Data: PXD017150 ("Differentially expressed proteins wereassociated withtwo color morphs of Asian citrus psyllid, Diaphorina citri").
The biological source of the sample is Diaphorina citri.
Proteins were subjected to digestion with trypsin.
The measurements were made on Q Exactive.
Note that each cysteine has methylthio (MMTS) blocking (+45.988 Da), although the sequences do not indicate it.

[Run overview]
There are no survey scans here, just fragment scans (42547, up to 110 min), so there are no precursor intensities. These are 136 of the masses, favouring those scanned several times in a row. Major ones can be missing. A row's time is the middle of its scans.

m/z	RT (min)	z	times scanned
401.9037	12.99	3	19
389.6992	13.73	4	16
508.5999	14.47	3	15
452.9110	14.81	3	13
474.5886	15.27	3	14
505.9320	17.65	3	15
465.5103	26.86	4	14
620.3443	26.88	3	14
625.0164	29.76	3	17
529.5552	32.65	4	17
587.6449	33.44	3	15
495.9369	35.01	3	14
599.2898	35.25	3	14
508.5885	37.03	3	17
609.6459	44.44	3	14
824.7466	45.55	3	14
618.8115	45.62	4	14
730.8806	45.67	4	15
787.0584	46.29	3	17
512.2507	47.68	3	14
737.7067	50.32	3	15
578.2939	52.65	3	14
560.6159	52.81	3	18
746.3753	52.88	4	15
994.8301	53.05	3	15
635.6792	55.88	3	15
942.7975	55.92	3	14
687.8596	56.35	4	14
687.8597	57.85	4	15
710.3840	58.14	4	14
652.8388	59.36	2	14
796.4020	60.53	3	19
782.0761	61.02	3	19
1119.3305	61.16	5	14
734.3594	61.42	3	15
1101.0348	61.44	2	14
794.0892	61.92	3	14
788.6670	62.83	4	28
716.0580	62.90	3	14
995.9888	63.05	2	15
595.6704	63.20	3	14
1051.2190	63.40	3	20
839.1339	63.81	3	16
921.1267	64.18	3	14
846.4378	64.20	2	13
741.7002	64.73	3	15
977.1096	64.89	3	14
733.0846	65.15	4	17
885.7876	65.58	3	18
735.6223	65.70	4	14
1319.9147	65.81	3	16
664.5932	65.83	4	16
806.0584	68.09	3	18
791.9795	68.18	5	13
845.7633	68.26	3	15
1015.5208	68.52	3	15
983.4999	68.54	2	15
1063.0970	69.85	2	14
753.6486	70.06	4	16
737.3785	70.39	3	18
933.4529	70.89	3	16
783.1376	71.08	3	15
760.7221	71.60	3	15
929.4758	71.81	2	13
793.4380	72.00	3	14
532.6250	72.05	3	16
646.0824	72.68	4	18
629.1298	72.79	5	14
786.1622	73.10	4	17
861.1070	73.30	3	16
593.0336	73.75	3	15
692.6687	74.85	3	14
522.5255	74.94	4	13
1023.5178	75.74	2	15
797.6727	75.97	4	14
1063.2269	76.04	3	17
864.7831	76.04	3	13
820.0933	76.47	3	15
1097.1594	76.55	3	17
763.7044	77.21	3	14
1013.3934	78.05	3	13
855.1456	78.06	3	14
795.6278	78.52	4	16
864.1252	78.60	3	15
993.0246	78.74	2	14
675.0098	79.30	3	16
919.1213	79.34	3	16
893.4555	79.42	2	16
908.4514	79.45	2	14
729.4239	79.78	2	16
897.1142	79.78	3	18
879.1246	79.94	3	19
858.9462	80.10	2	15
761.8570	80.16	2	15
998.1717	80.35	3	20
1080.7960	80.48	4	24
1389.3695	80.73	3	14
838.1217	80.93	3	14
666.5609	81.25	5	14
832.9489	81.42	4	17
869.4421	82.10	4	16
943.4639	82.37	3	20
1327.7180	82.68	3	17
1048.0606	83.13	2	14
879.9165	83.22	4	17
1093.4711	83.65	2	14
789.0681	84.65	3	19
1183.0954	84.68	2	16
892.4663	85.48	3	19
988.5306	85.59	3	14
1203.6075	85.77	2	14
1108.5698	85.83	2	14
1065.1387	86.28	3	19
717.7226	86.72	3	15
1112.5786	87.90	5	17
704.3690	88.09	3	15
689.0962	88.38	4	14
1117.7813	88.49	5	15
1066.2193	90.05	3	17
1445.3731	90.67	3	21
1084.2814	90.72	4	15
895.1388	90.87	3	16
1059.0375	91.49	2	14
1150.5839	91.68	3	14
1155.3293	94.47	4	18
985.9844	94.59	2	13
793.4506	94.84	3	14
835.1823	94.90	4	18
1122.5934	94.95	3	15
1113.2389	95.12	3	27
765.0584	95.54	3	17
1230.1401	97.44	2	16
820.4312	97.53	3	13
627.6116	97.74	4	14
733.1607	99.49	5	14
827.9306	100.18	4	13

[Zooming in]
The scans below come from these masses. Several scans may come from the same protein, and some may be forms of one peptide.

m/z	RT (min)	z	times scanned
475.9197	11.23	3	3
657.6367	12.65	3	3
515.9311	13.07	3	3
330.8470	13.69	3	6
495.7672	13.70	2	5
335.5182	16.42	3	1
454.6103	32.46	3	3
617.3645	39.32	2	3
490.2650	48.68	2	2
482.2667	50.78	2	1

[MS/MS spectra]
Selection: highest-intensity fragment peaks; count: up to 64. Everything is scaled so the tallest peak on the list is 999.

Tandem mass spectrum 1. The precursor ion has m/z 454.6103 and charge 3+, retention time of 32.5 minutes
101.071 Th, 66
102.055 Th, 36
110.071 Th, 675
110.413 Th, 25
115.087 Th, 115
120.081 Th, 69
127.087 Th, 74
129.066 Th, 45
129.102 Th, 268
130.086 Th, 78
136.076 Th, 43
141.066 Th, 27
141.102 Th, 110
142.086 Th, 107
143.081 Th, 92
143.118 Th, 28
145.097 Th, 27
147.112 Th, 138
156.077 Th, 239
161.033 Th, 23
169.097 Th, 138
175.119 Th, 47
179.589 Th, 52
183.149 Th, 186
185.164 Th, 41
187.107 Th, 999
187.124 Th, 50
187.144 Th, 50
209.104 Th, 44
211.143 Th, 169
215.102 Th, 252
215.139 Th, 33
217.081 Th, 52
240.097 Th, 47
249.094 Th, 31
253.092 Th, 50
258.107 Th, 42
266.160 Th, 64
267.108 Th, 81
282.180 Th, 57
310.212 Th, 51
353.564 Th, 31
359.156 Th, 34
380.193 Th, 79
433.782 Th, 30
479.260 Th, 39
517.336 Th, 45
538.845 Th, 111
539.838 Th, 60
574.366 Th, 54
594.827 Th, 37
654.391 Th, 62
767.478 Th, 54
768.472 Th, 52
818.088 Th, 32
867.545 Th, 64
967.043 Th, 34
Candidate: DVAPLVIHEIKK - firm
Annotation:
- imm. E, 102.055
- imm. H, 110.071
- y1-H2O, 129.102
- y1-NH3, 130.086
- int(AP-CO), 141.102
- y1, 147.112
- int(AP), 169.097
- int(PL-CO), 183.149
- a2, 187.107
- int(PL), 211.143
- b2, 215.102
- int(HE), 267.108
- int(APL), 282.180
- int(PLV), 310.212
- int(IHE), 380.193
- y7++, 433.782
- int(VIHE), 479.260
- y4, 517.336
- y9++, 538.845
- y10++, 574.366
- y5, 654.391
- y6, 767.478

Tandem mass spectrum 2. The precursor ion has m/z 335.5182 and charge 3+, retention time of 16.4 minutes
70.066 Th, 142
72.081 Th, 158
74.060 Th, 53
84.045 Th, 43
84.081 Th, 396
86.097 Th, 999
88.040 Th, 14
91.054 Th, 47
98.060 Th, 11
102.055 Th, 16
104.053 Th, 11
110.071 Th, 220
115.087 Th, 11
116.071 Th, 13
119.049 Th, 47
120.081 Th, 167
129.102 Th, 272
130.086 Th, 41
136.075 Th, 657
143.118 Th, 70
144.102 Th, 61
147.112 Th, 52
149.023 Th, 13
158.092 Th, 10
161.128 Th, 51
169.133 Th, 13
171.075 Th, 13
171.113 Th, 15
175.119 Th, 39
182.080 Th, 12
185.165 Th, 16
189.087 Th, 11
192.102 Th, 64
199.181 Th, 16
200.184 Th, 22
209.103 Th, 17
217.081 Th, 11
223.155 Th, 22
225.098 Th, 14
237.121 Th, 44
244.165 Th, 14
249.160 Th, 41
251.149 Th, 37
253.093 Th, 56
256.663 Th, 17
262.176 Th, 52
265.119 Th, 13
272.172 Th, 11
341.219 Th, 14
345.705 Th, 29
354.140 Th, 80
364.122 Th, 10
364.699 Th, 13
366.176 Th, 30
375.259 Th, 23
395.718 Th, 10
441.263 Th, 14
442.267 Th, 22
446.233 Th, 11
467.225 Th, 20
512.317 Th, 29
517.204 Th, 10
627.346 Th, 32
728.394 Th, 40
Candidate: not identified

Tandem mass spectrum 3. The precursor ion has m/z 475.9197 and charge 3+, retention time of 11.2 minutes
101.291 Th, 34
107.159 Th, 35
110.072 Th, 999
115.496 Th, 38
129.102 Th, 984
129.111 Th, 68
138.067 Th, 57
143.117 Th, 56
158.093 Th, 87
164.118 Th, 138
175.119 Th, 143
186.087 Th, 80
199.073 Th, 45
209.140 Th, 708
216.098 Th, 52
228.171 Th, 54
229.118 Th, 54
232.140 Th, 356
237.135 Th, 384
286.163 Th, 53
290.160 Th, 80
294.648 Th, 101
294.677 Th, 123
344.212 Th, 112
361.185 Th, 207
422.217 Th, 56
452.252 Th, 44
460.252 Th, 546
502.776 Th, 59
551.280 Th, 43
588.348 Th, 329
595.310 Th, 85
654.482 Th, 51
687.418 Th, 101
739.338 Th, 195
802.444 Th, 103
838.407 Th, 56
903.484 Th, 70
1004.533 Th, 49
Candidate: HVANTTDVKVEGR - firm
Annotation:
- imm. H, 110.072
- y1-NH3, 158.093
- y1, 175.119
- int(AN), 186.087
- a2, 209.140
- int(NT), 216.098
- int(VK), 228.171
- int(VE), 229.118
- y2, 232.140
- b2, 237.135
- y5-NH3++, 286.163
- b3-H2O, 290.160
- y5++, 294.677
- y6++, 344.212
- y3, 361.185
- b4, 422.217
- y8++, 452.252
- y4, 460.252
- y9++, 502.776
- y10-NH3++, 551.280
- y5, 588.348
- y11++, 595.310
- y6, 687.418
- b7, 739.338
- y7, 802.444
- b8, 838.407
- y8, 903.484
- y9, 1004.533

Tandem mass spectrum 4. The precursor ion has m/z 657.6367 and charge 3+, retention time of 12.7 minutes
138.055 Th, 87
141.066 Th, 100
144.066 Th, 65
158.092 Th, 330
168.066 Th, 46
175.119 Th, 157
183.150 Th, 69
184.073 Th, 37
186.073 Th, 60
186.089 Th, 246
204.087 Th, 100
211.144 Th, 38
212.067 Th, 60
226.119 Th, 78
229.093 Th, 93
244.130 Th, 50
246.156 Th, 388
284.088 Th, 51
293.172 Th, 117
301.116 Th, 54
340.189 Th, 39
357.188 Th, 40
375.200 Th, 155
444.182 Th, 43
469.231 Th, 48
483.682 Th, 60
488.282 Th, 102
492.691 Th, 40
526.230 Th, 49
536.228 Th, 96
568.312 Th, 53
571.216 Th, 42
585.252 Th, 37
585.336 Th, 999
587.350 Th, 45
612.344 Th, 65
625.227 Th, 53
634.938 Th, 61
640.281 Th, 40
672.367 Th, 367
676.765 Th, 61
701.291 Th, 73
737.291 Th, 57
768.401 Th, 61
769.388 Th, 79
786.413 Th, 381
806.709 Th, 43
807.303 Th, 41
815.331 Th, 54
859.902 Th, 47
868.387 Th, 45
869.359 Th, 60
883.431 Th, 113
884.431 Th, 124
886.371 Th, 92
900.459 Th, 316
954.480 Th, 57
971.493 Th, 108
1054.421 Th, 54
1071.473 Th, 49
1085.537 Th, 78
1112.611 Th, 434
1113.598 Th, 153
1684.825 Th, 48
Candidate: NADKNNNDNANNSPLEAR - firm
Annotation:
- a2, 158.092
- y1, 175.119
- int(PL-CO), 183.150
- b2, 186.089
- int(PL), 211.144
- int(NN), 229.093
- int(DK), 244.130
- y2, 246.156
- b3-NH3, 284.088
- y5++, 293.172
- b3, 301.116
- int(PLE), 340.189
- y3-H2O, 357.188
- y3, 375.200
- y4, 488.282
- b5-NH3, 526.230
- b10++, 536.228
- y5-NH3, 568.312
- y5, 585.336
- y6, 672.367
- y7-H2O, 768.401
- y7-NH3, 769.388
- y7, 786.413
- y8-NH3, 883.431
- y8-NH3 iso1, 884.431
- b8, 886.371
- y8, 900.459
- y9, 971.493
- b10-NH3, 1054.421
- y10, 1085.537

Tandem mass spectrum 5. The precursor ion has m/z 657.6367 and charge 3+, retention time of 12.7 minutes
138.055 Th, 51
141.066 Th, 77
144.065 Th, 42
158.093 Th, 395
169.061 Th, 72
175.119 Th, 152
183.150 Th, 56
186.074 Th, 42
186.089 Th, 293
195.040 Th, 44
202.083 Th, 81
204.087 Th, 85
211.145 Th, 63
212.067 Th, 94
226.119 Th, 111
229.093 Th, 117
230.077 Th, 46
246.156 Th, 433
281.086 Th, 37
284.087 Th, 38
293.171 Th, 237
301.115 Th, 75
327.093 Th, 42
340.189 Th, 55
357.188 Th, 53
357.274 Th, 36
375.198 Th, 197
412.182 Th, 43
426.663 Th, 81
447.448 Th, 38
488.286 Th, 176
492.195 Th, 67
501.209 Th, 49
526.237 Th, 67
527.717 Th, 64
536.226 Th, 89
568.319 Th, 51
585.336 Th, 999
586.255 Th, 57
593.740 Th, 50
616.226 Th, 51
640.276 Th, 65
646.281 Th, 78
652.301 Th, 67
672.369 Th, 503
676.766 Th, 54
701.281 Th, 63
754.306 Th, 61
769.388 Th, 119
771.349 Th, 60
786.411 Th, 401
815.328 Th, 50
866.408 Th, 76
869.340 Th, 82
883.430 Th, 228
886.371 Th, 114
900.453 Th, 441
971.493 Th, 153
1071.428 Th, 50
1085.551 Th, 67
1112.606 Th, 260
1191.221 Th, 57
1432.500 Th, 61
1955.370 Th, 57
The same precursor as scan 4 and at about the same time. Recurring here: that scan's y3, y4, y5, y5++, y6, y7, y8 and y9.
Candidate: NADKNNNDNANNSPLEAR - firm
Annotation:
- a2, 158.093
- b2-NH3, 169.061
- y1, 175.119
- int(PL-CO), 183.150
- b2, 186.089
- int(NS), 202.083
- int(PL), 211.145
- int(NN), 229.093
- int(ND), 230.077
- y2, 246.156
- b3-NH3, 284.087
- y5++, 293.171
- b3, 301.115
- int(PLE), 340.189
- y3-H2O, 357.188
- y3, 375.198
- b4-NH3, 412.182
- y4, 488.286
- b9-NH3++, 492.195
- b10-NH3++, 527.717
- b10++, 536.226
- y5, 585.336
- b6-NH3, 640.276
- y6, 672.369
- b7-NH3, 754.306
- y7-NH3, 769.388
- b7, 771.349
- y7, 786.411
- b8-NH3, 869.340
- y8-NH3, 883.430
- b8, 886.371
- y8, 900.453
- y9, 971.493

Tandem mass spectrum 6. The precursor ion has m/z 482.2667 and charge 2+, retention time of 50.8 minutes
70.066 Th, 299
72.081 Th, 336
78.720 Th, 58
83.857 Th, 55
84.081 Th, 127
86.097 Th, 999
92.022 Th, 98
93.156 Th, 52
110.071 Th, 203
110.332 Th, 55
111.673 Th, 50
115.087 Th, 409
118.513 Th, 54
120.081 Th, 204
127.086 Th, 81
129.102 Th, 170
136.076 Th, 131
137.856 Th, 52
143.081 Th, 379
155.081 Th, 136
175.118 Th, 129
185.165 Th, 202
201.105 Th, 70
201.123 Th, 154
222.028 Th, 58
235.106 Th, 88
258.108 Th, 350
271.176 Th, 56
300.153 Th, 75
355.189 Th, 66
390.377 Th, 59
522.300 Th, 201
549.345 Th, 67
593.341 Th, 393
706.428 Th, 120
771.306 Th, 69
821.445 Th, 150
Candidate: AADLASFLR - firm
Annotation:
- imm. L/I, 86.097
- a2, 115.087
- imm. F, 120.081
- b2, 143.081
- y1, 175.118
- int(SF), 235.106
- b3, 258.108
- y2-NH3, 271.176
- int(ADL), 300.153
- y4, 522.300
- y5, 593.341
- y6, 706.428
- y7, 821.445

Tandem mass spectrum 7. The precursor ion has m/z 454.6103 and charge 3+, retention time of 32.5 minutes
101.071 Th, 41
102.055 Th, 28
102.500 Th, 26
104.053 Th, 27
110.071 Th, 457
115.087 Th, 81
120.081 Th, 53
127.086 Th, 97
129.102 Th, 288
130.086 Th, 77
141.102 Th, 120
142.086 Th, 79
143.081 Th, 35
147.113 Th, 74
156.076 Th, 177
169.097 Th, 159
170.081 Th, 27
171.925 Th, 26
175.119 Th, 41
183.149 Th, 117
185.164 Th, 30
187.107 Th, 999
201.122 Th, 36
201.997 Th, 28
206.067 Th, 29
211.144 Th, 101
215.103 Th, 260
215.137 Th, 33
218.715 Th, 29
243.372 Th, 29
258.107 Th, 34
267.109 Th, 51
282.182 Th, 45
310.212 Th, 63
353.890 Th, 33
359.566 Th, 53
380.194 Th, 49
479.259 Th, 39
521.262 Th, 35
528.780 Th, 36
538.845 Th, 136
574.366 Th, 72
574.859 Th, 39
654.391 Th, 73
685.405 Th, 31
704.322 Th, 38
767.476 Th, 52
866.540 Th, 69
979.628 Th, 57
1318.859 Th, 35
Same precursor as scan 1 and at about the same time. Recurring here: scan 1's b2, y1, y5, y6, y9++ and y10++.
Candidate: DVAPLVIHEIKK - firm
Annotation:
- imm. E, 102.055
- imm. H, 110.071
- y1-H2O, 129.102
- y1-NH3, 130.086
- int(AP-CO), 141.102
- y1, 147.113
- int(AP), 169.097
- int(PL-CO), 183.149
- a2, 187.107
- int(PL), 211.144
- b2, 215.103
- int(HE), 267.109
- int(APL), 282.182
- int(PLV), 310.212
- y9+++, 359.566
- int(IHE), 380.194
- int(VIHE), 479.259
- y9++, 538.845
- y10++, 574.366
- y5, 654.391
- y6, 767.476
- y7, 866.540
- y8, 979.628

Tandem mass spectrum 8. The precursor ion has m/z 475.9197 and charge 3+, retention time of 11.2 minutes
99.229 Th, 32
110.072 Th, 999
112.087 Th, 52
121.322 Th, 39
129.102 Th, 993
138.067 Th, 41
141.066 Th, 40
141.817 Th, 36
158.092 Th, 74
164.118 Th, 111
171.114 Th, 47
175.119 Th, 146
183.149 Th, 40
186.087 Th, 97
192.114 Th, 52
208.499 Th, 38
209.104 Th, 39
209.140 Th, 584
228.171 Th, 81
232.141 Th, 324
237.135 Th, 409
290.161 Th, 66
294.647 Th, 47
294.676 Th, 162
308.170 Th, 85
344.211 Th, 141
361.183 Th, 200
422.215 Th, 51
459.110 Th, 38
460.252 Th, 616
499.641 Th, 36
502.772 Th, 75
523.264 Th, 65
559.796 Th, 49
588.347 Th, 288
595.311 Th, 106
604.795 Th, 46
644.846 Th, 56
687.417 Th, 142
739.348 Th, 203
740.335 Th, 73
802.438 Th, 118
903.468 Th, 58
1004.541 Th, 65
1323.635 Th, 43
Same precursor as scan 3 and at about the same time. The peaks in common include that scan's y5, y5++, y6, y6++, y7, y9, y9++ and y11++.
Candidate: HVANTTDVKVEGR - firm
Annotation:
- imm. H, 110.072
- imm. R-NH3, 112.087
- y1-NH3, 158.092
- int(VA), 171.114
- y1, 175.119
- int(AN), 186.087
- a2, 209.140
- int(VK), 228.171
- y2, 232.141
- b2, 237.135
- b3-H2O, 290.161
- y5++, 294.676
- b3, 308.170
- y6++, 344.211
- y3, 361.183
- b4, 422.215
- y4, 460.252
- y9++, 502.772
- b5, 523.264
- y10++, 559.796
- y5, 588.347
- y11++, 595.311
- y12++, 644.846
- y6, 687.417
- y7, 802.438
- y9, 1004.541

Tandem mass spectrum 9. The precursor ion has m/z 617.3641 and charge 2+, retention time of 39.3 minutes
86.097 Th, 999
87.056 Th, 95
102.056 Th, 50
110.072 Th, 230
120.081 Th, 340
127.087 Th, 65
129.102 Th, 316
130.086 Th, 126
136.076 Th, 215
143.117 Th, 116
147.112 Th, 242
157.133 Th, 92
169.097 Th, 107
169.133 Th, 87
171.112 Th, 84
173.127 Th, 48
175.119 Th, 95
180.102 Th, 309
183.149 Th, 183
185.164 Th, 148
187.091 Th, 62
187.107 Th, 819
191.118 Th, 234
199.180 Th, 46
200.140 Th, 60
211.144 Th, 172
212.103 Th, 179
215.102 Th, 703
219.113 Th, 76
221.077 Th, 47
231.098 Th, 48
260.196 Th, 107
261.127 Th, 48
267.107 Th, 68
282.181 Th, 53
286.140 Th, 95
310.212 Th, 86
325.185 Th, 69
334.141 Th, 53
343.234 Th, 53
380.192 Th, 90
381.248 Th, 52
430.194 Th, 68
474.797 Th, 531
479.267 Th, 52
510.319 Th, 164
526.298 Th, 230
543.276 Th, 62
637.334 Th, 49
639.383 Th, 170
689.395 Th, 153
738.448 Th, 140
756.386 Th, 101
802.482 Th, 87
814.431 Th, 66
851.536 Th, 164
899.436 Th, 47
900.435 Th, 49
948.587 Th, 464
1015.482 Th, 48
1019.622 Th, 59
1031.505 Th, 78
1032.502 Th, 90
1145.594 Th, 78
Against scan 1, the neutral mass is about 128.10 Da lighter. The peaks in common include that scan's b2 and y1. Moved by the same mass, divided by the ion's charge: scan 1's y5 to 526.298 (y4 here), y6 to 639.383 (y5 here), y9++ to 474.797 (y8++ here), y10++ to 510.319 (y9++ here).
Candidate: DVAPLVIHEIK - firm
Annotation:
- imm. L/I, 86.097
- imm. E, 102.056
- imm. H, 110.072
- y1-H2O, 129.102
- y1-NH3, 130.086
- int(VA-CO), 143.117
- y1, 147.112
- int(AP), 169.097
- int(VA), 171.112
- int(PL-CO), 183.149
- a2, 187.107
- int(PL), 211.144
- b2, 215.102
- y2, 260.196
- int(HE), 267.107
- int(APL), 282.181
- b3, 286.140
- int(PLV), 310.212
- int(IHE), 380.192
- int(VAPL), 381.248
- y8++, 474.797
- y9++, 510.319
- y4, 526.298
- y5, 639.383
- int(PLVIHE), 689.395
- y6, 738.448
- y7, 851.536
- y8, 948.587
- y9, 1019.622

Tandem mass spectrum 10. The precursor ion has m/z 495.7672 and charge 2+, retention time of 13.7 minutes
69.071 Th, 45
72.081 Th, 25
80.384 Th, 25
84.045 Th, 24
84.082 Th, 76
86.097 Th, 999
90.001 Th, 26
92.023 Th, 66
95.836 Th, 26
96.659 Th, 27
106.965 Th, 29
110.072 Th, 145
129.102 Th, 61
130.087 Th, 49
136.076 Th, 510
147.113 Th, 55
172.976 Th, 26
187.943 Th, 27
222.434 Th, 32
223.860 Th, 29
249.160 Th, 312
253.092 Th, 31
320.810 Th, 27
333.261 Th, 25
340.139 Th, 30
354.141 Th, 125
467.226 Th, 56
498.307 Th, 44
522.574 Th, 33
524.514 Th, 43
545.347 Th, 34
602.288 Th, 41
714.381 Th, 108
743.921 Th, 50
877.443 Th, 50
Candidate: IYTDHITK - firm
Annotation:
- imm. K-NH3, 84.082
- imm. L/I, 86.097
- imm. H, 110.072
- y1-H2O, 129.102
- y1-NH3, 130.087
- imm. Y, 136.076
- y1, 147.113
- a2, 249.160
- int(DH), 253.092
- int(TDH), 354.141
- int(TDHI), 467.226
- y4, 498.307
- y6, 714.381
- y7, 877.443

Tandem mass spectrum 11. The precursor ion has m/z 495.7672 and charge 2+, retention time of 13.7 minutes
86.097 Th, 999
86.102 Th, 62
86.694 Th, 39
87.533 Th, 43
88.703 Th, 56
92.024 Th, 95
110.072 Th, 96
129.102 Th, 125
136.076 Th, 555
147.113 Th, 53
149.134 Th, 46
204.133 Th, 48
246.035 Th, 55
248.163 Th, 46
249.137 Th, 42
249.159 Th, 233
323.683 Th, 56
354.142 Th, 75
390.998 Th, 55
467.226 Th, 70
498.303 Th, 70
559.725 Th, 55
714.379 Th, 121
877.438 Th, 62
The same precursor as scan 10 and at about the same time. Recurring here: scan 10's y1, y4, y6 and y7.
Candidate: IYTDHITK - firm
Annotation:
- imm. L/I, 86.097
- imm. H, 110.072
- y1-H2O, 129.102
- imm. Y, 136.076
- y1, 147.113
- y2, 248.163
- a2, 249.159
- int(TDH), 354.142
- int(TDHI), 467.226
- y4, 498.303
- y6, 714.379
- y7, 877.438

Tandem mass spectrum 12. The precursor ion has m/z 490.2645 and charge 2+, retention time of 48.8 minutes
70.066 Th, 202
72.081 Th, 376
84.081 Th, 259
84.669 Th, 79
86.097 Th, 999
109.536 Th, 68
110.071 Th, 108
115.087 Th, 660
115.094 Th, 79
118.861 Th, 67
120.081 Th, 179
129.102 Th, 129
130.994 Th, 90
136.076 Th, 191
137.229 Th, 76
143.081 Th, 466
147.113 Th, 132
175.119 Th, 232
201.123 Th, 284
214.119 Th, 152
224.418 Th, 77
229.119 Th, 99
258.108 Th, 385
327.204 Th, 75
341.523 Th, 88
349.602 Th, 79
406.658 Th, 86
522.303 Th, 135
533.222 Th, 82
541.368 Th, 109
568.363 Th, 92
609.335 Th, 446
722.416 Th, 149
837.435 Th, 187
Candidate: AADLSSFLR - firm
Annotation:
- imm. L/I, 86.097
- a2, 115.087
- imm. F, 120.081
- b2, 143.081
- y1, 175.119
- int(LS), 201.123
- int(DL), 229.119
- b3, 258.108
- y4, 522.303
- y5, 609.335
- y6, 722.416

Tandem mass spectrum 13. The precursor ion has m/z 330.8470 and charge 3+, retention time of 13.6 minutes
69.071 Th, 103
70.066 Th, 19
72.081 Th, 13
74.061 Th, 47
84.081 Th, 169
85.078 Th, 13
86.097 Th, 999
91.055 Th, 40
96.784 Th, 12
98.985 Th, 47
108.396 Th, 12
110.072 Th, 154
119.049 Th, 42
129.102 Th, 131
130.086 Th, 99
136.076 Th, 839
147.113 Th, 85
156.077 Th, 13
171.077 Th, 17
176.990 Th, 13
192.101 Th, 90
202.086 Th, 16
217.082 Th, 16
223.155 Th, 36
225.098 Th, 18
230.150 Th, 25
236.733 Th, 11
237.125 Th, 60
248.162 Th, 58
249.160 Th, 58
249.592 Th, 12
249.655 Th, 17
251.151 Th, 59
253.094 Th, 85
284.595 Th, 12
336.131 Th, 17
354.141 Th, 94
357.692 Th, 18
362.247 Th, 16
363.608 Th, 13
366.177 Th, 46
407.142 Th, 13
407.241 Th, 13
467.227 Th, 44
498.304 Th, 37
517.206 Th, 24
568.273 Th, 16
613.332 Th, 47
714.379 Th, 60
Same neutral mass as scan 10, in a different charge state and at about the same time. The peaks in common include that scan's y1, y4 and y6.
Candidate: IYTDHITK - firm
Annotation:
- y1++, 74.061
- imm. K-NH3, 84.081
- imm. L/I, 86.097
- imm. H, 110.072
- y1-H2O, 129.102
- y1-NH3, 130.086
- imm. Y, 136.076
- y1, 147.113
- int(TD), 217.082
- int(HI-CO), 223.155
- int(DH-CO), 225.098
- y2-H2O, 230.150
- y2, 248.162
- a2, 249.160
- y4++, 249.655
- int(HI), 251.151
- int(DH), 253.094
- int(TDH-H2O), 336.131
- int(TDH), 354.141
- y6++, 357.692
- int(DHI), 366.177
- int(TDHI), 467.227
- y4, 498.304
- int(YTDH), 517.206
- y5, 613.332
- y6, 714.379

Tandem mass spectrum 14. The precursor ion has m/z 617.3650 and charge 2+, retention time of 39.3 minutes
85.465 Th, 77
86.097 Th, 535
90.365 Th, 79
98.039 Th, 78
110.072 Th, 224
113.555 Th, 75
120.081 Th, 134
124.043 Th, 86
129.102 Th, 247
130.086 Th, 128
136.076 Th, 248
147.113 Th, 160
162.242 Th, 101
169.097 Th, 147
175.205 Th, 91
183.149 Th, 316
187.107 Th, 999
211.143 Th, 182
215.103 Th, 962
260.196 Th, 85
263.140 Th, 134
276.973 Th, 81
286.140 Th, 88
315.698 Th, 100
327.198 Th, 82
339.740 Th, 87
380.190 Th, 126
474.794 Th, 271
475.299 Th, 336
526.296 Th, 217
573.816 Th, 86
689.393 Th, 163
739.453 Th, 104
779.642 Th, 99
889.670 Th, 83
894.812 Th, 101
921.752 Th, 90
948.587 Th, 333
The same precursor as scan 9 and at about the same time. Recurring here: scan 9's b2, b3, y1, y2, y4, y8 and y8++.
Candidate: DVAPLVIHEIK - firm
Annotation:
- imm. L/I, 86.097
- imm. H, 110.072
- y1-H2O, 129.102
- y1-NH3, 130.086
- y1, 147.113
- int(AP), 169.097
- int(PL-CO), 183.149
- a2, 187.107
- int(PL), 211.143
- b2, 215.103
- y2, 260.196
- b3, 286.140
- int(IHE), 380.190
- y8++, 474.794
- y4, 526.296
- int(PLVIHE), 689.393
- y8, 948.587

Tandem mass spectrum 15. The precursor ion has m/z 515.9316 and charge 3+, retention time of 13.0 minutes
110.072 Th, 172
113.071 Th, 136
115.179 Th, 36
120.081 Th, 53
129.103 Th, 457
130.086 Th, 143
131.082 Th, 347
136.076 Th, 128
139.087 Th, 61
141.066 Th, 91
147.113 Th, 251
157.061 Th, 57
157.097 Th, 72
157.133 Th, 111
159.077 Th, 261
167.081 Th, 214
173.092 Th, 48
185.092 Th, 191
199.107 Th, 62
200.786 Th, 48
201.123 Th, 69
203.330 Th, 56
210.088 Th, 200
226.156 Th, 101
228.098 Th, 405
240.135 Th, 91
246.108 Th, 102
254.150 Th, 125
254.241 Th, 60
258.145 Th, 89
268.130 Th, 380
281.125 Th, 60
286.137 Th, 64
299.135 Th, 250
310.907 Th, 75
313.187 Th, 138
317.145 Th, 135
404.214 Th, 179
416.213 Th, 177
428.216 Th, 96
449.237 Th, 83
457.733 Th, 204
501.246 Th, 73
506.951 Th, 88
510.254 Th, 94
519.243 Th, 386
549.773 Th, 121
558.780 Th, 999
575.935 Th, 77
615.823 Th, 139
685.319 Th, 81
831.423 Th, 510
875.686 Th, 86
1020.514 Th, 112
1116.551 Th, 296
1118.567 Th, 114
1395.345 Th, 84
Candidate: ASSAIPSTPSKN(deam)GAEK - firm
Annotation:
- y1-H2O, 129.103
- y1-NH3, 130.086
- a2, 131.082
- b2-H2O, 141.066
- y1, 147.113
- int(PS-CO), 157.097
- b2, 159.077
- int(PS-H2O), 167.081
- int(PS), 185.092
- int(TP), 199.107
- b3-H2O, 228.098
- b3, 246.108
- y2-H2O, 258.145
- int(PST-H2O), 268.130
- int(PST), 286.137
- b4-H2O, 299.135
- int(PSK), 313.187
- b4, 317.145
- y4, 404.214
- y8++, 416.213
- int(PSKN(deam)), 428.216
- y9-H2O++, 457.733
- y10-H2O++, 501.246
- y10++, 510.254
- y5, 519.243
- y11-H2O++, 549.773
- y11++, 558.780
- y8, 831.423
- y11, 1116.551

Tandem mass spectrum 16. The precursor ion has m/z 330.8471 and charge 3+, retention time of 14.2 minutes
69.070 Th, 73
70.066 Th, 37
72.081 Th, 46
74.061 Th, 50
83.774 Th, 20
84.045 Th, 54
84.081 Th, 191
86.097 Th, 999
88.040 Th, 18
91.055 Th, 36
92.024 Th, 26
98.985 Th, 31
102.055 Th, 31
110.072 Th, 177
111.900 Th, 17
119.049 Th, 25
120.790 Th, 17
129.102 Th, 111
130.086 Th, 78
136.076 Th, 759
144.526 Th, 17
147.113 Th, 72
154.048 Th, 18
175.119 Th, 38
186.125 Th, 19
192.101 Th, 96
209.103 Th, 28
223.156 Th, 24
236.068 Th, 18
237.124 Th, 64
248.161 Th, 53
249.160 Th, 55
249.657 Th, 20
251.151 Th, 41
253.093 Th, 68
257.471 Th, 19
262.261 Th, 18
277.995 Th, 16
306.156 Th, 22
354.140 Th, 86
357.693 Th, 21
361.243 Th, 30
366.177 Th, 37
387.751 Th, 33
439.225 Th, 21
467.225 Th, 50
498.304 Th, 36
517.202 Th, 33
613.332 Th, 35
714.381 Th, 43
The same precursor as scan 13. Shared peaks include that scan's y1, y1++, y2, y4, y4++, y5, y6 and y6++.
Candidate: IYTDHITK - firm
Annotation:
- y1++, 74.061
- imm. K-NH3, 84.081
- imm. L/I, 86.097
- imm. D, 88.040
- imm. H, 110.072
- y1-H2O, 129.102
- y1-NH3, 130.086
- imm. Y, 136.076
- y1, 147.113
- int(HI-CO), 223.156
- y2, 248.161
- a2, 249.160
- y4++, 249.657
- int(HI), 251.151
- int(DH), 253.093
- int(TDH), 354.140
- y6++, 357.693
- y3, 361.243
- int(DHI), 366.177
- y7++, 439.225
- int(TDHI), 467.225
- y4, 498.304
- int(YTDH), 517.202
- y5, 613.332
- y6, 714.381

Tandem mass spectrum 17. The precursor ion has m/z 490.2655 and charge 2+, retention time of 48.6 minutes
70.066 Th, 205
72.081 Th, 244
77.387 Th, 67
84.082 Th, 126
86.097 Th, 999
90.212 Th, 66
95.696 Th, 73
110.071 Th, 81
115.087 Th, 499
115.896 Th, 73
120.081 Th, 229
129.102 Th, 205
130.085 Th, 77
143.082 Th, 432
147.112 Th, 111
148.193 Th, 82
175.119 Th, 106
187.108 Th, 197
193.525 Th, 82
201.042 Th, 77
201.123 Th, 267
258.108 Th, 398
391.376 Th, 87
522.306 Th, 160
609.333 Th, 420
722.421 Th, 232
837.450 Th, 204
The same precursor as scan 12 and at about the same time. Shared peaks include scan 12's b2, b3, y1, y4, y5 and y6.
Candidate: AADLSSFLR - firm
Annotation:
- imm. L/I, 86.097
- a2, 115.087
- imm. F, 120.081
- b2, 143.082
- y1, 175.119
- int(LS), 201.123
- b3, 258.108
- y4, 522.306
- y5, 609.333
- y6, 722.421
- y7, 837.450

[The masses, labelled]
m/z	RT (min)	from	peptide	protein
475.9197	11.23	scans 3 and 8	HVANTTDVKVEGR	Uncharacterized protein LOC103513455 (A0A1S3D8G3)
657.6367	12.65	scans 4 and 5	NADKNNNDNANNSPLEAR	Vitellogenin-A1-like (A0A3Q0J6Z3)
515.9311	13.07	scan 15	ASSAIPSTPSKN(deam)GAEK	Vitellogenin-A1-like (A0A3Q0J6Z3)
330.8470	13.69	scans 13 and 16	IYTDHITK	Uncharacterized protein LOC103513455 (A0A1S3D8G3)
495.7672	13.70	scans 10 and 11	IYTDHITK	Uncharacterized protein LOC103513455 (A0A1S3D8G3)
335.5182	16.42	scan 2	no label	-
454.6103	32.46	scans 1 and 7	DVAPLVIHEIKK	Uncharacterized protein LOC103513455 (A0A1S3D8G3)
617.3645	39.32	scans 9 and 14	DVAPLVIHEIK	Uncharacterized protein LOC103513455 (A0A1S3D8G3)
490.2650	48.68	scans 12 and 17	AADLSSFLR	a variant or close relative of Vitellogenin-A1-like (A0A3Q0J6Z3)
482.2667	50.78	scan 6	AADLASFLR	Vitellogenin-A1-like (A0A3Q0J6Z3)

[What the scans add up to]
- Scans 1, 3, 7, 8, 9, 10, 11, 13, 14 and 16: 4 peptides of Uncharacterized protein LOC103513455 (LOC103513455, A0A1S3D8G3). These scans cover residues 49-56, 81-93 and 111-122 of its 125 residues.
- Scans 4, 5, 6, 12, 15 and 17: 4 peptides of Vitellogenin-A1-like (LOC103513507, A0A3Q0J6Z3) or of its close relatives.